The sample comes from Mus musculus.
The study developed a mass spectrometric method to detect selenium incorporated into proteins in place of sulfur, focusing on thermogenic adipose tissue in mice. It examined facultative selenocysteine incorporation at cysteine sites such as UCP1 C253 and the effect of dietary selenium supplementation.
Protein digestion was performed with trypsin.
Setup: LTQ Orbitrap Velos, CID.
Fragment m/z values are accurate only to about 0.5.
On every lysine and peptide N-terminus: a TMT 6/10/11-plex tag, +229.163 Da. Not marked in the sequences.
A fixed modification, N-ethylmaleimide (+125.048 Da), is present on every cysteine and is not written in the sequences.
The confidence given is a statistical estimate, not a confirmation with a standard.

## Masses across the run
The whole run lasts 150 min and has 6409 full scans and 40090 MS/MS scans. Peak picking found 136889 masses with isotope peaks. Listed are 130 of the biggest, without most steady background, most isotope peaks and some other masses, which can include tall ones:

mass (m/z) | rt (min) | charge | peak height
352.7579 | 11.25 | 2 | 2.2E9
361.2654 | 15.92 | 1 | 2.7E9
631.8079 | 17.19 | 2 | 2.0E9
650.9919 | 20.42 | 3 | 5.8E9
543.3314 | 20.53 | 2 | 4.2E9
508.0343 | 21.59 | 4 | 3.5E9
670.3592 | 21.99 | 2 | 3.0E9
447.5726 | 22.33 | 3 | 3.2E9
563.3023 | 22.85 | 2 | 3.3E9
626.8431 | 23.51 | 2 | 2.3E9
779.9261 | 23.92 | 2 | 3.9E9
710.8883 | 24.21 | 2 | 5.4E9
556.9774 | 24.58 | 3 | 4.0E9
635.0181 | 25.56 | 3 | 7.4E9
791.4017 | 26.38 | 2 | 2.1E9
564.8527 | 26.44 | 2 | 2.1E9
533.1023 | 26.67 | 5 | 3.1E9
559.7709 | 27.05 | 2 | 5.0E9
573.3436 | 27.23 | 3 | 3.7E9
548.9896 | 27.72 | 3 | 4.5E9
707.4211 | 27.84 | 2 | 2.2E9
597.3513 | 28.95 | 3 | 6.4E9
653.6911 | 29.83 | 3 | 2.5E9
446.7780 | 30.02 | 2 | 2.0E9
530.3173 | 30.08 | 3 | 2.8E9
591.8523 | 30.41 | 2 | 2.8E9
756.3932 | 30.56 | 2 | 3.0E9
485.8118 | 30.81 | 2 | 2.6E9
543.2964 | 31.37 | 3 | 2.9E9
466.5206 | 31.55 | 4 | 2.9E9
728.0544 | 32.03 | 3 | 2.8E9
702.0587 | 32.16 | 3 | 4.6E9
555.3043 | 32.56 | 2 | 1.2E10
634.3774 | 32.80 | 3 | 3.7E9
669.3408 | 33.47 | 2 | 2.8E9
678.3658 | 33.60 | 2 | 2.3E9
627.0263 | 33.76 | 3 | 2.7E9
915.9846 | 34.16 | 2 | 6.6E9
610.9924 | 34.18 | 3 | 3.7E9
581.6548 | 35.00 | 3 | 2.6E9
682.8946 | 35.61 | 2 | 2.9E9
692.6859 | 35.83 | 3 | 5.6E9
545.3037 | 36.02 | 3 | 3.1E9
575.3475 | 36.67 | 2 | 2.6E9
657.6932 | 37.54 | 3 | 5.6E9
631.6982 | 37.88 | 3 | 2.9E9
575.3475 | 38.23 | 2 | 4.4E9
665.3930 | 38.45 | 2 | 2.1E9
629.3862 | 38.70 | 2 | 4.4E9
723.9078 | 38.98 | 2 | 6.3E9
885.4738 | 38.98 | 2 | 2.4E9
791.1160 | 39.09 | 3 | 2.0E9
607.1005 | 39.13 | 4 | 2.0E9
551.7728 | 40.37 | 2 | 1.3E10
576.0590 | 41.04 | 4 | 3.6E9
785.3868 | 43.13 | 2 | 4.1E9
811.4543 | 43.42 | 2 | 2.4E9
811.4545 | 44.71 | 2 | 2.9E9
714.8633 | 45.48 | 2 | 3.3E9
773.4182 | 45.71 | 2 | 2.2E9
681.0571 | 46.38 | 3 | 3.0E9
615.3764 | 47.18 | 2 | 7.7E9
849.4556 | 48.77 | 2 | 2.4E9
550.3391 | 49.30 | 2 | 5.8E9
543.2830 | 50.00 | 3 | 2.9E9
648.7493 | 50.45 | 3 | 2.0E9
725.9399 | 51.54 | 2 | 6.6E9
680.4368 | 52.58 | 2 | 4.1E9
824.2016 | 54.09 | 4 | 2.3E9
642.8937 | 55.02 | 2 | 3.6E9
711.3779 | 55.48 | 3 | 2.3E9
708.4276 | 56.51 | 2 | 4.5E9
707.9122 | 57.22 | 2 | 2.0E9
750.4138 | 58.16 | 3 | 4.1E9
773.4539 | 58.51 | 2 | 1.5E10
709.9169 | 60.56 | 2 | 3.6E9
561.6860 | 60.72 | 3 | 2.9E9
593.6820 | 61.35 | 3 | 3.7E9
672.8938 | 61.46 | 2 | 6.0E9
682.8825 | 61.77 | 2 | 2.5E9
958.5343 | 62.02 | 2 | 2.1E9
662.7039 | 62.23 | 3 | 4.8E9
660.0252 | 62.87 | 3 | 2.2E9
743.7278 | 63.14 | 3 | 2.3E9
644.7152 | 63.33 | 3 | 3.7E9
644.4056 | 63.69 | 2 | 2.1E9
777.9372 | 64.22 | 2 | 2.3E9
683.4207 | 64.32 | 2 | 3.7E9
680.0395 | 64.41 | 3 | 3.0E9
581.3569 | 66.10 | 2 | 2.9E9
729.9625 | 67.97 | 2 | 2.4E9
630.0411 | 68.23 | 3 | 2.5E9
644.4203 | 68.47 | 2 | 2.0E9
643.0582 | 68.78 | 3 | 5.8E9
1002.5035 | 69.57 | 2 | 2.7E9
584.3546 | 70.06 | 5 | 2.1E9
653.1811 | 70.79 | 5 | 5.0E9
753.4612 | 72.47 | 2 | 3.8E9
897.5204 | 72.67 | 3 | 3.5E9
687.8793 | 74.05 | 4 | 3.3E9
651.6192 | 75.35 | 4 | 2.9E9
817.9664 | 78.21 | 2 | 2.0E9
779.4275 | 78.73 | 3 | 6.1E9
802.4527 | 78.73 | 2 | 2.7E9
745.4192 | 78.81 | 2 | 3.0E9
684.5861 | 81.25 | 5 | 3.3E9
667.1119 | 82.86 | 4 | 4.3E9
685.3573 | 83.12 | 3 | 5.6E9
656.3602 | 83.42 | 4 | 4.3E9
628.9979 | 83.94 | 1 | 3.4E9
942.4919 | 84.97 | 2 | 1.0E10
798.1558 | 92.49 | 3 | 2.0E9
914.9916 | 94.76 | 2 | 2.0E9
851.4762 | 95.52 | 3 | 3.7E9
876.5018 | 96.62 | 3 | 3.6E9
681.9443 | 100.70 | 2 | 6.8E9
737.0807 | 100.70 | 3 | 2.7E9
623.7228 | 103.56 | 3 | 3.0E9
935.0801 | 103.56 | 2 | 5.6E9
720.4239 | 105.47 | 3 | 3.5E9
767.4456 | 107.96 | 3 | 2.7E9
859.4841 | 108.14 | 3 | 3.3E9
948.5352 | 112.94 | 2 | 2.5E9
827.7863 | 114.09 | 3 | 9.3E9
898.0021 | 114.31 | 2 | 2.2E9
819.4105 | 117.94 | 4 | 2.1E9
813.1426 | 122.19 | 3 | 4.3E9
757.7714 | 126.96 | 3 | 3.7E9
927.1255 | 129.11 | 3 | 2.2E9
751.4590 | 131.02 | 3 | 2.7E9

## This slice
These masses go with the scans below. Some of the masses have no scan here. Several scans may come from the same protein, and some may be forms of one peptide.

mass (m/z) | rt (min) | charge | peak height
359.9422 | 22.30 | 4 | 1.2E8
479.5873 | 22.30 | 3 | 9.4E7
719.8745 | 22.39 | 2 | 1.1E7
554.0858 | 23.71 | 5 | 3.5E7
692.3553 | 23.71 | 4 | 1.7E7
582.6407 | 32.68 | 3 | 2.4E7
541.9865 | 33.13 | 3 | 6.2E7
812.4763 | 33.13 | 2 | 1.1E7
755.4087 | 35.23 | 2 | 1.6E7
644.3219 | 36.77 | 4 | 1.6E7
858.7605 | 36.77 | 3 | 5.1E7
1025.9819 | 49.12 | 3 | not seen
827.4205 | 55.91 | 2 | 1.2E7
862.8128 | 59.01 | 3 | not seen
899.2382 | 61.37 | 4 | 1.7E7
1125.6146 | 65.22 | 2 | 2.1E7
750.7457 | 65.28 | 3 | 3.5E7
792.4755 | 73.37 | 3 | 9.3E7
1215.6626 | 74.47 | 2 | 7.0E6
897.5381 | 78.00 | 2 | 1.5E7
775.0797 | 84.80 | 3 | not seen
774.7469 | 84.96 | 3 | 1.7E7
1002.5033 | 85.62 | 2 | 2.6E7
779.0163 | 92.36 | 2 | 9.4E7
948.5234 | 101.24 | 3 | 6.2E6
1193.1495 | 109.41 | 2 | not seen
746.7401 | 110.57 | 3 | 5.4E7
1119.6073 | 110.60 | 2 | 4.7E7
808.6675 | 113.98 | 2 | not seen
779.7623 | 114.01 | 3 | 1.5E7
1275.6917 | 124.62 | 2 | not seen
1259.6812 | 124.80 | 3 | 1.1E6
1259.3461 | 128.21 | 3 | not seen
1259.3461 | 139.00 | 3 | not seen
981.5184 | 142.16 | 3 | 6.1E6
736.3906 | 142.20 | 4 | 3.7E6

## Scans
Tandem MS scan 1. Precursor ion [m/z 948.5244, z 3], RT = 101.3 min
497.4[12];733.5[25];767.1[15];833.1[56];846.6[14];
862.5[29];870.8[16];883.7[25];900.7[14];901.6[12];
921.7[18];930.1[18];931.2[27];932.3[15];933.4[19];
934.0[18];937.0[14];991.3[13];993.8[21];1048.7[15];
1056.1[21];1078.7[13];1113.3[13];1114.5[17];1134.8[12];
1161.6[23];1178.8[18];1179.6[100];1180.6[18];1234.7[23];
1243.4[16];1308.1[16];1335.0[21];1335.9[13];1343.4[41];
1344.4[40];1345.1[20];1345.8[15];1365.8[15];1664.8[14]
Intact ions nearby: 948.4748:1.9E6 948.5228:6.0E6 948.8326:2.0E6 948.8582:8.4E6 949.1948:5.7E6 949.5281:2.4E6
Possible sequences:
1) EFLNESETPMASVGEFLKK, very high
Source protein: Peroxisomal N(1)-acetyl-spermine/spermidine oxidase (Paox, Q8C0L6)
Fragment ions:
* 1179.6 = b(8) or y(6)
* 833.1 = b(13)²⁺ or y(11)²⁺
* 862.5 = b(5)
* 733.5 = y(2) or b(4)
* 883.7 = y(12)²⁺
* 1161.6 = b(8)-H2O or y(6)-H2O
* 993.8 = y(4)
* 1056.1 = y(15)²⁺ or b(17)²⁺
* 1243.4 = y(18)²⁺
* 1365.8 = y(8)
* 846.6 = y(3)
* 1664.8 = b(13)
* 1078.7 = b(7)
* 1113.3 = y(16)²⁺
* 497.4 = y(4)²⁺

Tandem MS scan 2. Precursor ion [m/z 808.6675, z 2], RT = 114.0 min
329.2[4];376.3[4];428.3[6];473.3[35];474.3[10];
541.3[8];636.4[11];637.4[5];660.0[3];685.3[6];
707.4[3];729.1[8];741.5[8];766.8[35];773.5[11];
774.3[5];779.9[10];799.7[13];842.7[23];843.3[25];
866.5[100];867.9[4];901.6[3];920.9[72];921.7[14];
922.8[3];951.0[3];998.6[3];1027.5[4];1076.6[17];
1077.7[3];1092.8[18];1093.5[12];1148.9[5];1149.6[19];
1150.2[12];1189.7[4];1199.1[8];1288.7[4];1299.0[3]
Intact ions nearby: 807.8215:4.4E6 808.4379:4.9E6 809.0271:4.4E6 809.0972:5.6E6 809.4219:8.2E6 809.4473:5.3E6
Possible sequences: no reliable match

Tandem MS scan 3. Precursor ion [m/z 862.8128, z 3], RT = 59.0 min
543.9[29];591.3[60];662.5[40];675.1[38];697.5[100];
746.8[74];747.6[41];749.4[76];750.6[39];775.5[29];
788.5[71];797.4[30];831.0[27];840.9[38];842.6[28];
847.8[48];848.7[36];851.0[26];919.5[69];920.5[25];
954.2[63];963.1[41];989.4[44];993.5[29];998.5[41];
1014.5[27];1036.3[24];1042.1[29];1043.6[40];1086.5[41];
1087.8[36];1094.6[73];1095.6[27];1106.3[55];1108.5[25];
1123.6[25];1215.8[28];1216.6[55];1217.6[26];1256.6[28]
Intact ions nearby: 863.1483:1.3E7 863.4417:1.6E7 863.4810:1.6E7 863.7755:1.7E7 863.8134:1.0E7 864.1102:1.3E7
Possible sequences:
1) RDYPLPDVAHVTMLSASQK, very high
Source protein: Cytochrome c oxidase subunit 4 isoform 1, mitochondrial (Cox4i1, P19783)
Fragment ions:
* 697.5 = b(10)²⁺
* 749.4 = y(5)
* 746.8 = b(11)²⁺
* 1094.6 = y(8)
* 919.5 = b(14)²⁺
* 591.3 = y(3)
* 1106.3 = b(18)²⁺
* 963.1 = b(15)²⁺
* 998.5 = b(16)²⁺
* 1086.5 = b(7)
* 662.5 = y(4)
* 1043.6 = y(17)²⁺
* 750.6 = y(5) M+1
* 797.4 = b(12)²⁺
* 993.5 = y(7)
* 543.9 = b(7)²⁺
* 1042.1 = b(17)²⁺
* 1256.6 = b(9)
* 1095.6 = y(8) M+1

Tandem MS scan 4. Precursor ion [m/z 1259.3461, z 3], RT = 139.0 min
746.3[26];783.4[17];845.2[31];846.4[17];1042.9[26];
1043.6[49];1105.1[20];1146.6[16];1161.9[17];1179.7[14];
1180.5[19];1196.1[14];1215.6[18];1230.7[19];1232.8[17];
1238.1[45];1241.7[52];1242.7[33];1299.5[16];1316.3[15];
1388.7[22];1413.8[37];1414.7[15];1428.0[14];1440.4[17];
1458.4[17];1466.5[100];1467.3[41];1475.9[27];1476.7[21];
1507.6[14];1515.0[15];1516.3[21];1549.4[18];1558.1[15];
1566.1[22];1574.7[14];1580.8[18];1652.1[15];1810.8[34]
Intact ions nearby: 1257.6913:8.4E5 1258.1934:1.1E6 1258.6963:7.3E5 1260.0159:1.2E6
Possible sequences:
1) MQEQVPGFTPGLAILQVGDRDDSNLYINVK, low
Source protein: C-1-tetrahydrofolate synthase, cytoplasmic (Mthfd1, Q922D8), if the peptide is right
Fragment ions:
* 1466.5 = y(25)²⁺
* 1241.7 = b(21)²⁺
* 845.2 = b(5)
* 746.3 = b(4)
* 1516.3 = y(26)²⁺
* 783.4 = y(11)²⁺
* 1232.8 = b(21)-H2O²⁺
* 846.4 = b(5) M+1
* 1299.5 = b(22)²⁺
* 1146.6 = b(8)
* 1515.0 = b(12)
* 1179.7 = y(8)

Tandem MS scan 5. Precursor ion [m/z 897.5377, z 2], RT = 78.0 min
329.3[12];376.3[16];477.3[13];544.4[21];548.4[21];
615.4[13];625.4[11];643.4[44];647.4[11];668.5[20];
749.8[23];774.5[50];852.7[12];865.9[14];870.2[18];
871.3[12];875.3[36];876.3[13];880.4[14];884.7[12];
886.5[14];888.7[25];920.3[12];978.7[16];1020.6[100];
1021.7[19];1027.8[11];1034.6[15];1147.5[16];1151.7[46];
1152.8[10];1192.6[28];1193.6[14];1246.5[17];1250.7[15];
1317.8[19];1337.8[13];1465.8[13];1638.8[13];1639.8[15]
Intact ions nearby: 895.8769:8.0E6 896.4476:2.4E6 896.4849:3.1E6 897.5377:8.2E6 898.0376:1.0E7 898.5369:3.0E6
Possible sequences:
1) VQSVMPYLVATK, very high
Source protein: Very-long-chain 3-oxoacyl-CoA reductase (Hsd17b12, O70503)
Fragment ions:
* 1020.6 = y(7)
* 774.5 = b(5)
* 1151.7 = y(8)
* 643.4 = b(4)
* 888.7 = parent-H2O²⁺
* 548.4 = y(3)
* 544.4 = b(3)
* 1317.8 = b(10)
* 1021.7 = y(7) M+1
* 376.3 = y(1)
* 1250.7 = y(9)
* 1034.6 = b(7)
* 1465.8 = y(11)
* 615.4 = a(4)
* 477.3 = y(2)
* 1337.8 = y(10)
* 329.3 = b(1)
* 647.4 = y(4)
* 625.4 = b(4)-H2O
* 1152.8 = y(8) M+1

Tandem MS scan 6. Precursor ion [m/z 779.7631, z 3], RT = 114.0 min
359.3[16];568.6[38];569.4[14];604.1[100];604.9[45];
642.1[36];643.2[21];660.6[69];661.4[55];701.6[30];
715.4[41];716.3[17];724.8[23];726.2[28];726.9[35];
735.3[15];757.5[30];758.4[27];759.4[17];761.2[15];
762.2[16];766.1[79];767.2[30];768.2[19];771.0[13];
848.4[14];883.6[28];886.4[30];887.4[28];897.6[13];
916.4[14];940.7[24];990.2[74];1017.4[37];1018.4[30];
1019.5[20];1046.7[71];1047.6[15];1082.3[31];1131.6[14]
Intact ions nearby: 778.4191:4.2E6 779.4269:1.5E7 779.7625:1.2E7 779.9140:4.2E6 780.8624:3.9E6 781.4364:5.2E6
Possible sequences: no confident match

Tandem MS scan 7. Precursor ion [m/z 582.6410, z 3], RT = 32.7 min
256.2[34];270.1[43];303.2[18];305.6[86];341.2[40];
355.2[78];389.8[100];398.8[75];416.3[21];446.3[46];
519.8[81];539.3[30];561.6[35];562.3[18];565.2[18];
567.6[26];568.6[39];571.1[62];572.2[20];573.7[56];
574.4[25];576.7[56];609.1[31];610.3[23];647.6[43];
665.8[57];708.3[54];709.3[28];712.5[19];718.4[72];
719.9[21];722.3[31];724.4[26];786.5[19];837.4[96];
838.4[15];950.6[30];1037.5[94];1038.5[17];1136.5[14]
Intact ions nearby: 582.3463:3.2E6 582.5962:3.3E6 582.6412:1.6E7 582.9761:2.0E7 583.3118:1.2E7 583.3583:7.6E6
Possible sequences:
1) DGHAVSIEEYLQR, very high
Source protein: Zinc finger E-box-binding homeobox 2 (Zeb2, Q9R0G7)
Fragment ions:
* 837.4 = y(6)
* 1037.5 = y(8)
* 305.6 = b(4)²⁺
* 519.8 = b(8)²⁺ or y(8)²⁺
* 398.8 = b(6)²⁺
* 665.8 = b(10)²⁺
* 576.7 = parent-H2O³⁺
* 708.3 = y(5)
* 446.3 = b(7)-H2O²⁺
* 270.1 = b(3)²⁺
* 568.6 = y(9)²⁺
* 722.3 = b(11)²⁺
* 539.3 = b(3)
* 950.6 = y(7)
* 416.3 = y(3)
* 786.5 = b(12)²⁺
* 303.2 = y(2)
* 838.4 = y(6) M+1
* 1136.5 = y(9)

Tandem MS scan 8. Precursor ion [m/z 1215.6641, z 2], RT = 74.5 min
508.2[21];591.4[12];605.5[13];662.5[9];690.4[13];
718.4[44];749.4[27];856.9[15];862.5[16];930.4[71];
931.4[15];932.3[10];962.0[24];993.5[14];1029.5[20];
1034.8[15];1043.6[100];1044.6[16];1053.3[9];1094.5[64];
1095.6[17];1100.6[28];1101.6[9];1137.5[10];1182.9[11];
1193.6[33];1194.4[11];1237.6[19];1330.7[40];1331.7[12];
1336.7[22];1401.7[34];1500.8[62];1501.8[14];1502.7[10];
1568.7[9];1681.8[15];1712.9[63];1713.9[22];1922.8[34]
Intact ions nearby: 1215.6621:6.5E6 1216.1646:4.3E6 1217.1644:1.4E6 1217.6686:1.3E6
Compared with scan 3, the neutral mass is about 156.10 Da lighter. The peaks in common include scan 3's y(3), y(4), y(5), y(7), y(8) and y(17)²⁺. Shifted by that mass: scan 3's b(7) to 930.4 (b(6) here), b(9) to 1100.6 (b(8) here).
Possible sequences:
1) DYPLPDVAHVTMLSASQK, very high
Source protein: Cytochrome c oxidase subunit 4 isoform 1, mitochondrial (Cox4i1, P19783)
Fragment ions:
* 1043.6 = y(17)²⁺
* 930.4 = b(6)
* 1094.5 = y(8)
* 1712.9 = y(14)
* 1500.8 = y(12)
* 718.4 = b(4)
* 1330.7 = y(10)
* 1401.7 = y(11)
* 1922.8 = y(16)
* 1193.6 = y(9)
* 1100.6 = b(8)
* 749.4 = y(5)
* 962.0 = y(16)²⁺
* 1336.7 = b(10)
* 1713.9 = y(14) M+1
* 508.2 = b(2)
* 1029.5 = b(7)
* 1237.6 = b(9)
* 1095.6 = y(8) M+1
* 862.5 = y(6)
* 856.9 = y(14)²⁺
* 1681.8 = b(13)
* 931.4 = b(6) M+1
* 993.5 = y(7)
* 1501.8 = y(12) M+1
* 690.4 = a(4)
* 1331.7 = y(10) M+1
* 591.4 = y(3)
* 1194.4 = y(9) M+1
* 1101.6 = b(8) M+1
* 662.5 = y(4)
* 1568.7 = b(12)

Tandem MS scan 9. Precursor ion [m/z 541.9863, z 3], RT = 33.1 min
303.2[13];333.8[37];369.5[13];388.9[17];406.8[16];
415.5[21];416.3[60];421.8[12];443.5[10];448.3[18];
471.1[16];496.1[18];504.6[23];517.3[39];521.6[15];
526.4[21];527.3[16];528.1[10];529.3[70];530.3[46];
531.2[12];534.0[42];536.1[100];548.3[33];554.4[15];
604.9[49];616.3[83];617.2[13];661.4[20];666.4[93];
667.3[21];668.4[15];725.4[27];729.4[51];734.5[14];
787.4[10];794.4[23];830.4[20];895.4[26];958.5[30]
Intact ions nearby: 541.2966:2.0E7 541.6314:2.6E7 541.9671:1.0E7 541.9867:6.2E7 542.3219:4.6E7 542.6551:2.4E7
Possible sequences:
1) ASEVLTQHLLQR, very high
Source protein: Uncharacterized protein C15orf61 homolog (Q0VG49)
Fragment ions:
* 536.1 = parent-H2O³⁺
* 666.4 = y(5)
* 616.3 = b(4)
* 529.3 = y(4)
* 416.3 = y(3)
* 729.4 = b(5)
* 604.9 = b(9)²⁺
* 517.3 = b(3)
* 333.8 = y(5)²⁺
* 548.3 = b(8)²⁺
* 958.5 = b(7)
* 725.4 = b(11)²⁺
* 895.4 = y(7)
* 794.4 = y(6)
* 667.3 = y(5) M+1
* 830.4 = b(6)
* 661.4 = b(10)²⁺
* 448.3 = y(7)²⁺
* 406.8 = b(6)-H2O²⁺
* 554.4 = y(9)²⁺
* 617.2 = b(4) M+1
* 303.2 = y(2)

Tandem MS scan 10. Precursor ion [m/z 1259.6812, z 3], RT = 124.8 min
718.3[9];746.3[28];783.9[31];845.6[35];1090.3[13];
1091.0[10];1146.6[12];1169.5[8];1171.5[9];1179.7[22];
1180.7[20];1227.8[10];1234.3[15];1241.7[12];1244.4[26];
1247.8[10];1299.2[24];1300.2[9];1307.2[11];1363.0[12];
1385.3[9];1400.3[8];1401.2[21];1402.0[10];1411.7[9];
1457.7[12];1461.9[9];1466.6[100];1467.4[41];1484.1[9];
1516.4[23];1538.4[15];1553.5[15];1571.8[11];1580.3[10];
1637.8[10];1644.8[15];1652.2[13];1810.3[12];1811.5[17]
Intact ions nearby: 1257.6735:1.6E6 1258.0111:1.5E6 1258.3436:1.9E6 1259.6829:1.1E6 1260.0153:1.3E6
Possible sequences:
1) MQEQVPGFTPGLAILQVGDRDDSN[Deamidated]LYINVK, very low
2) MQEQVPGFTPGLAILQVGDRDDSNLYINVK with an M+1 precursor, very low
Source protein: C-1-tetrahydrofolate synthase, cytoplasmic (Mthfd1, Q922D8), if the peptide is right
Fragment ions under the best match:
* 1466.6 = y(25)²⁺
* 845.6 = b(5)
* 783.9 = y(11)²⁺
* 746.3 = b(4)
* 1299.2 = b(22)²⁺
* 1516.4 = y(26)²⁺
* 1179.7 = y(19)-H2O²⁺
* 1180.7 = y(8)
* 1538.4 = b(26)²⁺
* 1644.8 = y(28)²⁺
* 1652.2 = b(28)²⁺
* 1241.7 = b(21)²⁺
* 1146.6 = b(8)
* 1307.2 = y(22)-H2O²⁺
* 1580.3 = y(27)²⁺
* 718.3 = a(4)
* 1400.3 = b(24)²⁺

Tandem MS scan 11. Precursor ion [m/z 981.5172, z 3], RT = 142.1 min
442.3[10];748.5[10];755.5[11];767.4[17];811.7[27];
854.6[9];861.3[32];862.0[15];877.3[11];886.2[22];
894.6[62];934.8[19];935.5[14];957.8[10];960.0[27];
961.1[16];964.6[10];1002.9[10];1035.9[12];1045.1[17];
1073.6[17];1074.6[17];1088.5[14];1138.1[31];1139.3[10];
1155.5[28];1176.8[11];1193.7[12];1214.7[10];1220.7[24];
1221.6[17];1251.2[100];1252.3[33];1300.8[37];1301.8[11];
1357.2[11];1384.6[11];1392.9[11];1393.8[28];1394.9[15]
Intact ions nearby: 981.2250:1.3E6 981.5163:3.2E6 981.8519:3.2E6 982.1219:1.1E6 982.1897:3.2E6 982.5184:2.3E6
Possible sequences:
1) IVPEGEWDQFMESLREPLPATLR, high
Source protein: RNA cytosine C(5)-methyltransferase NSUN2 (Nsun2, Q1HFZ0)
Fragment ions:
* 1251.2 = y(21)²⁺
* 894.6 = y(15)²⁺
* 1300.8 = y(22)²⁺
* 1138.1 = y(19)²⁺
* 1155.5 = b(8)
* 1045.1 = y(17)²⁺
* 767.4 = y(7)
* 1088.5 = b(16)²⁺
* 1193.7 = b(18)²⁺ or y(20)-H2O²⁺
* 1384.6 = b(22)²⁺
* 442.3 = b(2)
* 854.6 = b(6)

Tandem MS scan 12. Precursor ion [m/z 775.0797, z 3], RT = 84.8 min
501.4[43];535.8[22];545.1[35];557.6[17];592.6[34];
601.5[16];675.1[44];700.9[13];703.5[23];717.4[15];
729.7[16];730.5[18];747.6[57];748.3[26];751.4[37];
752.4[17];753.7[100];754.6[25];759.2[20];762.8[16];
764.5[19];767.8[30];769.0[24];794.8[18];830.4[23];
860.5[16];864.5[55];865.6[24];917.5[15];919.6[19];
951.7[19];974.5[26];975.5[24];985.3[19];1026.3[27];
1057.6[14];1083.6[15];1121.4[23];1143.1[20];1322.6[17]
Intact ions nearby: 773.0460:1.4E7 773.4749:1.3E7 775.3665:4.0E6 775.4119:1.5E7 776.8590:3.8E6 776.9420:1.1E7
Possible sequences:
1) TTGYVIHSLM[Oxidation]GSINSIMPR with an M+1 precursor, very high
Source protein: Very-long-chain 3-oxoacyl-CoA reductase (Hsd17b12, O70503)
Fragment ions:
* 864.5 = b(6)
* 675.1 = b(10)²⁺
* 501.4 = b(7)²⁺
* 751.4 = b(5)
* 545.1 = b(8)²⁺
* 592.6 = b(9)-H2O²⁺
* 1026.3 = b(17)²⁺
* 974.5 = y(9)
* 865.6 = b(6) M+1
* 703.5 = b(11)²⁺
* 1121.4 = y(10)
* 830.4 = y(7)
* 951.7 = b(16)-H2O²⁺
* 752.4 = b(5) M+1
* 601.5 = b(9)²⁺
* 860.5 = b(14)²⁺
* 717.4 = y(6)
* 917.5 = y(8)

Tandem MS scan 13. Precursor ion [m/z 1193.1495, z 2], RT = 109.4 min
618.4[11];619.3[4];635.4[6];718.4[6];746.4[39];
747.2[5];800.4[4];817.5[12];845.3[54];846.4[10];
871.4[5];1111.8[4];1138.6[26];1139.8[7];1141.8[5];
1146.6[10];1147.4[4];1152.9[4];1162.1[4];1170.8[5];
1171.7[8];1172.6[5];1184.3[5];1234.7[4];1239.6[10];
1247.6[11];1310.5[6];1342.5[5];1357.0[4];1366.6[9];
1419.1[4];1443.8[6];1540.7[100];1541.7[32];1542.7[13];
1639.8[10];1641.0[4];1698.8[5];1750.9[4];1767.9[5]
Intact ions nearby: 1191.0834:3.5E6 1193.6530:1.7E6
Possible sequences:
1) MQEQVPGFTPGLAILQVGDR, high
Source protein: C-1-tetrahydrofolate synthase, cytoplasmic (Mthfd1, Q922D8)
Fragment ions:
* 1540.7 = y(15)
* 845.3 = b(5)
* 746.4 = b(4)
* 1541.7 = y(15) M+1
* 1138.6 = y(11)
* 618.4 = b(3)
* 1247.6 = b(9)
* 1146.6 = b(8)
* 1639.8 = y(16)
* 1239.6 = y(12)
* 846.4 = b(5) M+1
* 1139.8 = y(11) M+1
* 1443.8 = y(14)
* 718.4 = a(4)
* 747.2 = b(4) M+1
* 1767.9 = y(17)
* 1698.8 = b(14)
* 871.4 = y(8)
* 1184.3 = parent-H2O²⁺
* 1147.4 = b(8) M+1
* 800.4 = y(7)
* 1641.0 = y(16) M+1
* 1750.9 = y(17)-NH3
* 619.3 = b(3) M+1

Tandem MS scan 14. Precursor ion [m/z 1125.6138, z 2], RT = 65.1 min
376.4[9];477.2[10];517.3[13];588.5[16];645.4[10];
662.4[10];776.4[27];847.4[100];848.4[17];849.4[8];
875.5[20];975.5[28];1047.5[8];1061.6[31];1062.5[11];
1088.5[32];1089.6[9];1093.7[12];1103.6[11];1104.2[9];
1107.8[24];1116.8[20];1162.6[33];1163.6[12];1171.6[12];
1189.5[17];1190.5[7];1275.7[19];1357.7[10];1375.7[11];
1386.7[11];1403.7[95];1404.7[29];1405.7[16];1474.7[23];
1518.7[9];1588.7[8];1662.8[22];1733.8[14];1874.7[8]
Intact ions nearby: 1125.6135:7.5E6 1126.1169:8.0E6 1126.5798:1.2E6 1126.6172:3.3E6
Possible sequences:
1) SSLAGSDGALTWVNNATK, very high
Source protein: DNA topoisomerase 2-beta (Top2b, Q64511)
Fragment ions:
* 847.4 = b(7)
* 1403.7 = y(11)
* 1162.6 = y(8)
* 1088.5 = b(10)
* 1061.6 = y(7)
* 1404.7 = y(11) M+1
* 975.5 = b(9)
* 776.4 = y(5)
* 1474.7 = b(13)
* 1662.8 = y(14)
* 1116.8 = parent-H2O²⁺
* 875.5 = y(6)
* 1275.7 = y(9)
* 1189.5 = b(11)
* 848.4 = b(7) M+1
* 588.5 = b(4)
* 1733.8 = y(15)
* 517.3 = b(3)
* 1163.6 = y(8) M+1
* 1171.6 = b(11)-H2O
* 1386.7 = y(11)-NH3
* 1062.5 = y(7) M+1
* 1375.7 = b(12)
* 477.2 = y(2)
* 645.4 = b(5)
* 662.4 = y(4)
* 1357.7 = b(12)-H2O
* 1089.6 = b(10) M+1
* 1518.7 = y(12)
* 376.4 = y(1)
* 1874.7 = b(17)
* 1190.5 = b(11) M+1

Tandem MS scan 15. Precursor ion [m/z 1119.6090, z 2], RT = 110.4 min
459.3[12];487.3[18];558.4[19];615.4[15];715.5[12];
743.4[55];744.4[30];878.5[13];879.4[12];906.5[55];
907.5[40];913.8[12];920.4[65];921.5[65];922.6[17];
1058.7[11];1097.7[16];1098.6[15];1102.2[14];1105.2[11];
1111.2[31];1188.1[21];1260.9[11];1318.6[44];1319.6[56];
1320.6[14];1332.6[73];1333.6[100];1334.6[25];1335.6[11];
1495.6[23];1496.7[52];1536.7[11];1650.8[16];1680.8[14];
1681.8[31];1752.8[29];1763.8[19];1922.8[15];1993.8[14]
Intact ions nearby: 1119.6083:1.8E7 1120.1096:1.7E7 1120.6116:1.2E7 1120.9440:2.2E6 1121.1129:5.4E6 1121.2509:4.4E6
Possible sequences:
1) SGLAGQYPLSDFALLTEAR, high
Source protein: Alpha-mannosidase 2x (Man2a2, Q8BRK9)
Fragment ions:
* 1332.6 = y(12)
* 920.4 = y(8)
* 743.4 = b(6)
* 906.5 = b(7)
* 1318.6 = b(11)
* 907.5 = b(7) M+1
* 744.4 = b(6) M+1
* 1495.6 = y(13)
* 558.4 = b(4)
* 487.3 = b(3)
* 615.4 = b(5)
* 1680.8 = y(15)
* 878.5 = a(7)
* 459.3 = a(3)
* 715.5 = a(6)
* 1536.7 = b(13)

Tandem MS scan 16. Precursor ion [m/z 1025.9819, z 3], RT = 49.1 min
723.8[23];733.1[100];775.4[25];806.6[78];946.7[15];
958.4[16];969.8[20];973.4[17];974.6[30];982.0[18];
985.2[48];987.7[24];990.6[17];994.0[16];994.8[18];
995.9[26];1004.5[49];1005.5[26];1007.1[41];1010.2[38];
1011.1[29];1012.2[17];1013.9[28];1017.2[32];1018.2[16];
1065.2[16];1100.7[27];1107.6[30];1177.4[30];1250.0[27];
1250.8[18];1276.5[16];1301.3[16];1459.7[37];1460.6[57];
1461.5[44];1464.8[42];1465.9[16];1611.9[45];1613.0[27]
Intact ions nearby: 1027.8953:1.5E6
Possible sequences:
1) KIQKPTLDKPSAETFVK, moderate
Source protein: Very-long-chain 3-oxoacyl-CoA reductase (Hsd17b12, O70503), if the peptide is right
Fragment ions:
* 733.1 = y(9)²⁺
* 806.6 = b(8)²⁺
* 985.2 = b(9)²⁺
* 1611.9 = b(8)
* 1464.8 = y(9)
* 1107.6 = y(8)
* 1177.4 = b(13)²⁺
* 1613.0 = b(8) M+1
* 1465.9 = y(9) M+1
* 1301.3 = b(15)²⁺

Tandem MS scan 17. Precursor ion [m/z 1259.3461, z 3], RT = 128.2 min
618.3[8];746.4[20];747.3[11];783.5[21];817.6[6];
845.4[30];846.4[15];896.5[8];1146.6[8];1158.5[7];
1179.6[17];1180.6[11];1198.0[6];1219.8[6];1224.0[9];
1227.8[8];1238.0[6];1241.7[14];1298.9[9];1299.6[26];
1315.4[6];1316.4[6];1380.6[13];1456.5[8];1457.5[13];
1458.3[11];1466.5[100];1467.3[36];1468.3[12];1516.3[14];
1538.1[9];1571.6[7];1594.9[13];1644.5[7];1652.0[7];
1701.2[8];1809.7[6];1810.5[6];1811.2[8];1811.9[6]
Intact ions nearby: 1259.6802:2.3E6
Compared with scan 13, the neutral mass is about 1390.73 Da heavier. Shared peaks include that scan's b(3), b(4), b(5) and b(8).
Possible sequences:
1) MQEQVPGFTPGLAILQVGDRDDSNLYINVK, high
Source protein: C-1-tetrahydrofolate synthase, cytoplasmic (Mthfd1, Q922D8)
Fragment ions:
* 1466.5 = y(25)²⁺
* 845.4 = b(5)
* 1299.6 = b(22)²⁺
* 783.5 = y(11)²⁺
* 746.4 = b(4)
* 1179.6 = y(8)
* 846.4 = b(5) M+1
* 1241.7 = b(21)²⁺
* 1516.3 = y(26)²⁺
* 1457.5 = y(25)-H2O²⁺
* 1380.6 = y(23)-H2O²⁺ or y(23)-NH3²⁺
* 747.3 = b(4) M+1
* 1180.6 = y(8) M+1
* 1538.1 = b(26)²⁺
* 1701.2 = b(29)²⁺
* 1456.5 = b(25)²⁺
* 618.3 = b(3)
* 1146.6 = b(8)
* 1644.5 = y(28)²⁺
* 1811.9 = b(15)
* 817.6 = a(5)

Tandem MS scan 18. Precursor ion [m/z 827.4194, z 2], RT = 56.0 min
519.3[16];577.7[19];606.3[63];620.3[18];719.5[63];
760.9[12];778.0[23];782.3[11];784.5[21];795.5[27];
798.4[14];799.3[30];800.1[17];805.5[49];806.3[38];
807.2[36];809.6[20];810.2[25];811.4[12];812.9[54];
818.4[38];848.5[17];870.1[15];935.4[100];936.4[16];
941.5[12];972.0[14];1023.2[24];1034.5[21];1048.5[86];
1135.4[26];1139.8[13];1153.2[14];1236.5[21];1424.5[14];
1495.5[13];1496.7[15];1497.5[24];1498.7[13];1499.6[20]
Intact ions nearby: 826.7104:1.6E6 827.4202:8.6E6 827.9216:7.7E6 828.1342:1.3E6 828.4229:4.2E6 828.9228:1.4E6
Possible sequences:
1) GMTTWELPGGYGR, very high
Source protein: Membrane-bound transcription factor site-1 protease (Mbtps1, Q9WTZ2)
Fragment ions:
* 935.4 = b(6)
* 1048.5 = b(7)
* 606.3 = y(6)
* 719.5 = y(7)
* 818.4 = parent-H2O²⁺
* 1135.4 = y(10)
* 1236.5 = y(11)
* 1034.5 = y(9)
* 620.3 = b(4)
* 848.5 = y(8)
* 519.3 = b(3)
* 936.4 = b(6) M+1

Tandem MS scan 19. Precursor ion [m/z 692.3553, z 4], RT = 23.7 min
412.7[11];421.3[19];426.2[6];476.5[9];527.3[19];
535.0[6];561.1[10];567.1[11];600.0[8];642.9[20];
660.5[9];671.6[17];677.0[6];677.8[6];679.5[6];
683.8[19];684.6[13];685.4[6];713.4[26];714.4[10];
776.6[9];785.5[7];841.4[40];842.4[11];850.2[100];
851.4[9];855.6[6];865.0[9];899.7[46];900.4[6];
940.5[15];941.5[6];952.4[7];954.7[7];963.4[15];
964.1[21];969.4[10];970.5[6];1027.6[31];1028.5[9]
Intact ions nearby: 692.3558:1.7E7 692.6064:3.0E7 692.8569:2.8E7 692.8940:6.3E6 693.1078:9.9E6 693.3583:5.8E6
Possible sequences:
1) RRPSDENSITPSEVQQWTNHR, very high
Source protein: Liprin-beta-1 (Ppfibp1, Q8C8U0)
Fragment ions:
* 850.2 = b(13)²⁺
* 899.7 = b(14)²⁺
* 841.4 = y(6)
* 1027.6 = b(16)²⁺
* 713.4 = y(5)
* 527.3 = y(4)
* 421.3 = b(5)²⁺ or y(6)²⁺
* 963.4 = y(16)²⁺ or b(15)²⁺
* 567.1 = b(13)³⁺
* 842.4 = y(6) M+1
* 969.4 = y(7)
* 714.4 = y(5) M+1
* 776.6 = b(12)-H2O²⁺
* 865.0 = b(20)³⁺
* 785.5 = b(12)²⁺
* 535.0 = y(8)²⁺
* 970.5 = b(6)
* 426.2 = y(3)

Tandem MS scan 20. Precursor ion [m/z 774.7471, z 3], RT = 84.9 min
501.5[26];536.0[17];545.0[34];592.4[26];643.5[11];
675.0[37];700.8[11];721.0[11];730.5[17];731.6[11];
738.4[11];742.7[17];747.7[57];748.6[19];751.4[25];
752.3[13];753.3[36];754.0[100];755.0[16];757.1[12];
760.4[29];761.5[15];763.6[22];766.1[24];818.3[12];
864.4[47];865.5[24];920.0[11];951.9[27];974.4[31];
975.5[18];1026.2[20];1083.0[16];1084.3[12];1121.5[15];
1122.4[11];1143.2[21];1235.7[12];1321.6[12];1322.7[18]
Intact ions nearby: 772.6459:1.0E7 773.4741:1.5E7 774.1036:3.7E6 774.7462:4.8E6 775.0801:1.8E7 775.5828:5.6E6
Possible sequences:
1) TTGYVIHSLM[Oxidation]GSINSIMPR, high
Source protein: Very-long-chain 3-oxoacyl-CoA reductase (Hsd17b12, O70503)
Fragment ions:
* 864.4 = b(6)
* 675.0 = b(10)²⁺
* 545.0 = b(8)²⁺
* 974.4 = y(9)
* 501.5 = b(7)²⁺
* 592.4 = b(9)-H2O²⁺
* 751.4 = b(5)
* 865.5 = b(6) M+1
* 1026.2 = b(17)²⁺
* 975.5 = y(9) M+1
* 1121.5 = y(10)
* 752.3 = b(5) M+1
* 1321.6 = y(12)
* 721.0 = y(13)-H2O²⁺
* 1122.4 = y(10) M+1

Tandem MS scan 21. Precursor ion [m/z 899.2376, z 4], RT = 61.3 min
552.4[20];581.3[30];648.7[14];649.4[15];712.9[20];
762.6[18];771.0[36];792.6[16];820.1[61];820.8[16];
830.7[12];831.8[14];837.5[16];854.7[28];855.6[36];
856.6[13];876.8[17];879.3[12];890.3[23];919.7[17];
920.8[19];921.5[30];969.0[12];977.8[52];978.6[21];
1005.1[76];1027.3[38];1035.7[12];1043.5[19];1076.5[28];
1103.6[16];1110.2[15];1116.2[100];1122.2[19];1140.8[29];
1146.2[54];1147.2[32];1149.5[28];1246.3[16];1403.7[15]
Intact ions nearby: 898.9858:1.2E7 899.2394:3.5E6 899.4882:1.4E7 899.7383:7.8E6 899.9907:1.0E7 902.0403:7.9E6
Possible sequences: unknown

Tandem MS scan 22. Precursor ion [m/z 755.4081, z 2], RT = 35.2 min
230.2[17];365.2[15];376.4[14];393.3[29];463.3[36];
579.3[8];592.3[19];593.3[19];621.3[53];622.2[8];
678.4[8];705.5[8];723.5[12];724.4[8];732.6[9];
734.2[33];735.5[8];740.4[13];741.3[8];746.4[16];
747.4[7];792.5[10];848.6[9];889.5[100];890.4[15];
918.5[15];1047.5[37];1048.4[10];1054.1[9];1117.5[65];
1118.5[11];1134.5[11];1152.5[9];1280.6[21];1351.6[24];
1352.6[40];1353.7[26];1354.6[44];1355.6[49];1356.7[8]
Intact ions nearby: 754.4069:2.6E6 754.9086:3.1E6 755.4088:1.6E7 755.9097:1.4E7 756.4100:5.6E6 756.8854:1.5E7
Possible sequences:
1) YCPSIESK, very high
Source protein: 5-taurinomethyluridine-[tRNA] synthase subunit MTO1, mitochondrial (Mto1, Q923Z3)
Fragment ions:
* 889.5 = y(6)
* 1117.5 = y(7)
* 621.3 = b(2)
* 1047.5 = b(6)
* 463.3 = y(2)
* 393.3 = b(1)
* 593.3 = a(2)
* 592.3 = y(3)
* 746.4 = parent-H2O²⁺
* 365.2 = a(1)
* 918.5 = b(5)
* 890.4 = y(6) M+1
* 376.4 = y(1)
* 1134.5 = b(7)
* 1118.5 = y(7) M+1
* 1048.4 = b(6) M+1
* 792.5 = y(5)
* 705.5 = y(4)
* 622.2 = b(2) M+1

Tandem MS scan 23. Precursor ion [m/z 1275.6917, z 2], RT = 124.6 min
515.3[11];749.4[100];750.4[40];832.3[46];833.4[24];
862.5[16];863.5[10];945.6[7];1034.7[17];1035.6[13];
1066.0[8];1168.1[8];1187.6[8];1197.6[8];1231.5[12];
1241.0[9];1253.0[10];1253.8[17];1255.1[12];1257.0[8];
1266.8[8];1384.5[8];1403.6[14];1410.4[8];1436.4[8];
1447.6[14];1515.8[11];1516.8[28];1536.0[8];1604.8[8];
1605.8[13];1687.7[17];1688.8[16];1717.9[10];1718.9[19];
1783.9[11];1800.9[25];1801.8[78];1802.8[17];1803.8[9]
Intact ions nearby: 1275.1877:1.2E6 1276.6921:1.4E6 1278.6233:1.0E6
Possible sequences:
1) GLDTTDIGTCAITAIPFEK with an M+1 precursor, high
Source protein: Bridge-like lipid transfer protein family member 1 (Bltp1, A2AAE1)
Fragment ions:
* 749.4 = y(4)
* 832.3 = b(6)
* 750.4 = y(4) M+1
* 1800.9 = b(15)
* 833.4 = b(6) M+1
* 1034.7 = y(7)
* 1687.7 = b(14)
* 862.5 = y(5)
* 1688.8 = b(14) M+1
* 1035.6 = y(7) M+1
* 1515.8 = b(12)
* 515.3 = b(3)
* 1717.9 = y(13)
* 863.5 = y(5) M+1
* 1384.5 = b(11)-H2O
* 1604.8 = y(12)
* 945.6 = b(7)

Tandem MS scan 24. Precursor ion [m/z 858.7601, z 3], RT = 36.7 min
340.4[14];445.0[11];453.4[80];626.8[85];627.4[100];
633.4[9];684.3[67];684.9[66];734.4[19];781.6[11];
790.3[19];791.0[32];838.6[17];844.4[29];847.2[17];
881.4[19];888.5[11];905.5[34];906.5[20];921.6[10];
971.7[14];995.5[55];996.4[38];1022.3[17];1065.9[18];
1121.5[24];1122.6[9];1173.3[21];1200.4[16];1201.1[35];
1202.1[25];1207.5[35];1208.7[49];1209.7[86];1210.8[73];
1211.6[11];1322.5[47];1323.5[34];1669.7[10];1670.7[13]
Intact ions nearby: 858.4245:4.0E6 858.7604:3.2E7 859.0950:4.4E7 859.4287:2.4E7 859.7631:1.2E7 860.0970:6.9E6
Possible sequences:
1) SQSTTFNPDDMSEPEFKR, very high
Source protein: Liprin-beta-1 (Ppfibp1, Q8C8U0)
Fragment ions:
* 626.8 = y(8)²⁺
* 453.4 = y(5)²⁺
* 684.3 = y(9)²⁺
* 995.5 = b(7)
* 1322.5 = b(10)
* 996.4 = b(7) M+1
* 1207.5 = b(9)
* 1323.5 = b(10) M+1
* 905.5 = y(5)
* 1121.5 = y(7)
* 906.5 = y(5) M+1
* 790.3 = y(11)²⁺
* 881.4 = b(6)
* 734.4 = b(5)
* 1065.9 = y(16)²⁺
* 838.6 = y(12)-H2O²⁺
* 847.2 = y(12)²⁺
* 1022.3 = y(15)²⁺ or b(16)²⁺
* 1200.4 = b(17)²⁺
* 340.4 = y(3)²⁺
* 971.7 = y(14)²⁺
* 781.6 = y(11)-H2O²⁺
* 888.5 = y(5)-NH3
* 1669.7 = b(13)
* 1122.6 = y(7) M+1
* 633.4 = b(4)

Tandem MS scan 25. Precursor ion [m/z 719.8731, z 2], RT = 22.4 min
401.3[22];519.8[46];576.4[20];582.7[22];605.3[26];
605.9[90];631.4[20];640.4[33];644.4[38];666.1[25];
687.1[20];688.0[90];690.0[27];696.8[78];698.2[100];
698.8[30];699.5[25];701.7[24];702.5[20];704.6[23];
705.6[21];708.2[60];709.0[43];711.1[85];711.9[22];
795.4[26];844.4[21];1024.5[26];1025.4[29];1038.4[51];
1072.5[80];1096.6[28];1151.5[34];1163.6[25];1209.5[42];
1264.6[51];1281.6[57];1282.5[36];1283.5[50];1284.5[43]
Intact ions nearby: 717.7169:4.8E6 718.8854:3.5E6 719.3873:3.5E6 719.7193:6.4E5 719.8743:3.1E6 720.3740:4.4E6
Possible sequences:
1) HCAENEILR, very high
Source protein: Nicotinamide N-methyltransferase (Nnmt, O55239)
Fragment ions:
* 711.1 = parent-H2O²⁺
* 1072.5 = y(8)
* 1264.6 = b(8)
* 1038.4 = b(6)
* 519.8 = b(6)²⁺
* 644.4 = y(5)
* 1151.5 = b(7)
* 795.4 = b(4)
* 401.3 = y(3)
* 844.4 = y(7)
* 576.4 = b(7)²⁺

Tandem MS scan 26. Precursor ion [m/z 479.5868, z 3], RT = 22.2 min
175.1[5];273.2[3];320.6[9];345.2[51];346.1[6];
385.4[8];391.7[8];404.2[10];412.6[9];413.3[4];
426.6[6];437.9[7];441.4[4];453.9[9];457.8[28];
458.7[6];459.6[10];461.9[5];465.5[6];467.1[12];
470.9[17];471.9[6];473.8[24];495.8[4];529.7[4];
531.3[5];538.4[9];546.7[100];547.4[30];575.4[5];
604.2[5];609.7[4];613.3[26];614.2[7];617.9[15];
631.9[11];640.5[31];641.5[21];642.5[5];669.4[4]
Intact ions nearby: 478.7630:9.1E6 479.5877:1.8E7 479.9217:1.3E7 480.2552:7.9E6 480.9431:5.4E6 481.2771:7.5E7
Possible sequences:
1) DWHRPCLR, very high
Source protein: Cysteine-rich protein 2 (Crip2, Q9DCT8)
Fragment ions:
* 546.7 = y(7)²⁺
* 345.2 = b(1)
* 640.5 = a(3)
* 613.3 = y(4)
* 473.8 = parent-H2O³⁺
* 631.9 = b(7)²⁺
* 404.2 = b(4)-NH3²⁺ or b(4)-H2O²⁺
* 453.9 = y(6)²⁺
* 412.6 = b(4)²⁺
* 385.4 = y(5)²⁺
* 614.2 = y(4) M+1
* 575.4 = b(6)²⁺
* 175.1 = y(1)
* 531.3 = b(2)

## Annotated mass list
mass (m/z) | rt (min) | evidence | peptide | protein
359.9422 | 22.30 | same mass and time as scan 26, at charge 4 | DWHRPCLR | Crip2
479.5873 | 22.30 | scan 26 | DWHRPCLR | Crip2
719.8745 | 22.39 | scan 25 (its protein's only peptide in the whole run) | HCAENEILR | Nnmt (rests on one peptide)
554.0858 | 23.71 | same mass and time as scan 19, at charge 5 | RRPSDENSITPSEVQQWTNHR | Ppfibp1
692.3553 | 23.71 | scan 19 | RRPSDENSITPSEVQQWTNHR | Ppfibp1
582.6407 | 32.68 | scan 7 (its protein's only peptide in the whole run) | DGHAVSIEEYLQR | Zeb2 (rests on one peptide)
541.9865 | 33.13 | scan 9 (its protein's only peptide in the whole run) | ASEVLTQHLLQR | Uncharacterized protein C15orf61 homolog (Q0VG49) (rests on one peptide)
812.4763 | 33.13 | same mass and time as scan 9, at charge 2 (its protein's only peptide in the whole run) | ASEVLTQHLLQR | Uncharacterized protein C15orf61 homolog (Q0VG49) (rests on one peptide)
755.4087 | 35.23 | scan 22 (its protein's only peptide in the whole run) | YCPSIESK | Mto1 (rests on one peptide)
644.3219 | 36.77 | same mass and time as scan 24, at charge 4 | SQSTTFNPDDMSEPEFKR | Ppfibp1
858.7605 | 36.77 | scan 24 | SQSTTFNPDDMSEPEFKR | Ppfibp1
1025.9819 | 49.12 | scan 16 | KIQKPTLDKPSAETFVK (uncertain) | Hsd17b12, if the peptide is right
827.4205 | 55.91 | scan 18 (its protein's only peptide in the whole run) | GMTTWELPGGYGR | Mbtps1 (rests on one peptide)
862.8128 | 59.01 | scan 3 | RDYPLPDVAHVTMLSASQK | Cox4i1
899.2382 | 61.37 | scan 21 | unknown | -
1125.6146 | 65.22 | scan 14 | SSLAGSDGALTWVNNATK | Top2b
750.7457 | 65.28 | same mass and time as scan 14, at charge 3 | SSLAGSDGALTWVNNATK | Top2b
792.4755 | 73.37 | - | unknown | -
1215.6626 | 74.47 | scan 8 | DYPLPDVAHVTMLSASQK | Cox4i1
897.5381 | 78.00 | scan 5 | VQSVMPYLVATK | Hsd17b12
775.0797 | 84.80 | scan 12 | TTGYVIHSLM[Oxidation]GSINSIMPR with an M+1 precursor | Hsd17b12
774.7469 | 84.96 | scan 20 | TTGYVIHSLM[Oxidation]GSINSIMPR | Hsd17b12
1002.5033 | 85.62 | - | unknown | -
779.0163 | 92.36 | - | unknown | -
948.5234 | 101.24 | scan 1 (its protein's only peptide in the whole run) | EFLNESETPMASVGEFLKK | Paox (rests on one peptide)
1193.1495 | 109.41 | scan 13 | MQEQVPGFTPGLAILQVGDR | Mthfd1
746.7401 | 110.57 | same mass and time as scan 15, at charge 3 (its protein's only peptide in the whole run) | SGLAGQYPLSDFALLTEAR | Man2a2 (rests on one peptide)
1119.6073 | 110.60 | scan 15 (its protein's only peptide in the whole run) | SGLAGQYPLSDFALLTEAR | Man2a2 (rests on one peptide)
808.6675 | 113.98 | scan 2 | unknown | -
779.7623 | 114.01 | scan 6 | unknown | -
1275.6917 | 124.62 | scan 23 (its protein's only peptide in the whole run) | GLDTTDIGTCAITAIPFEK with an M+1 precursor | Bltp1 (rests on one peptide)
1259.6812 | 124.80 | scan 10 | MQEQVPGFTPGLAILQVGDRDDSN[Deamidated]LYINVK (only a guess) | Mthfd1, if the peptide is right
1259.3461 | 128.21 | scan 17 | MQEQVPGFTPGLAILQVGDRDDSNLYINVK | Mthfd1
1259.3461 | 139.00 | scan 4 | MQEQVPGFTPGLAILQVGDRDDSNLYINVK (uncertain) | Mthfd1, if the peptide is right
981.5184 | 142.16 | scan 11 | IVPEGEWDQFMESLREPLPATLR | Nsun2
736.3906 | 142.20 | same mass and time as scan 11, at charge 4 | IVPEGEWDQFMESLREPLPATLR | Nsun2

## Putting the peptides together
- Scans 3 and 8: 2 peptides of Cytochrome c oxidase subunit 4 isoform 1, mitochondrial (Cox4i1, P19783). These scans cover residues 42-60 of its 169 residues.
- Scans 5, 12 and 20: 2 peptides of Very-long-chain 3-oxoacyl-CoA reductase (Hsd17b12, O70503). These scans cover residues 227-238 and 269-287 of its 312 residues. Scan 16 may belong here too.
- Scans 13 and 17: 2 peptides of C-1-tetrahydrofolate synthase, cytoplasmic (Mthfd1, Q922D8). These scans cover residues 27-56 of its 935 residues. Scans 4 and 10 may belong here too.
- Scans 19 and 24: 2 peptides of Liprin-beta-1 (Ppfibp1, Q8C8U0). These scans cover residues 558-575 and 750-770 of its 969 residues.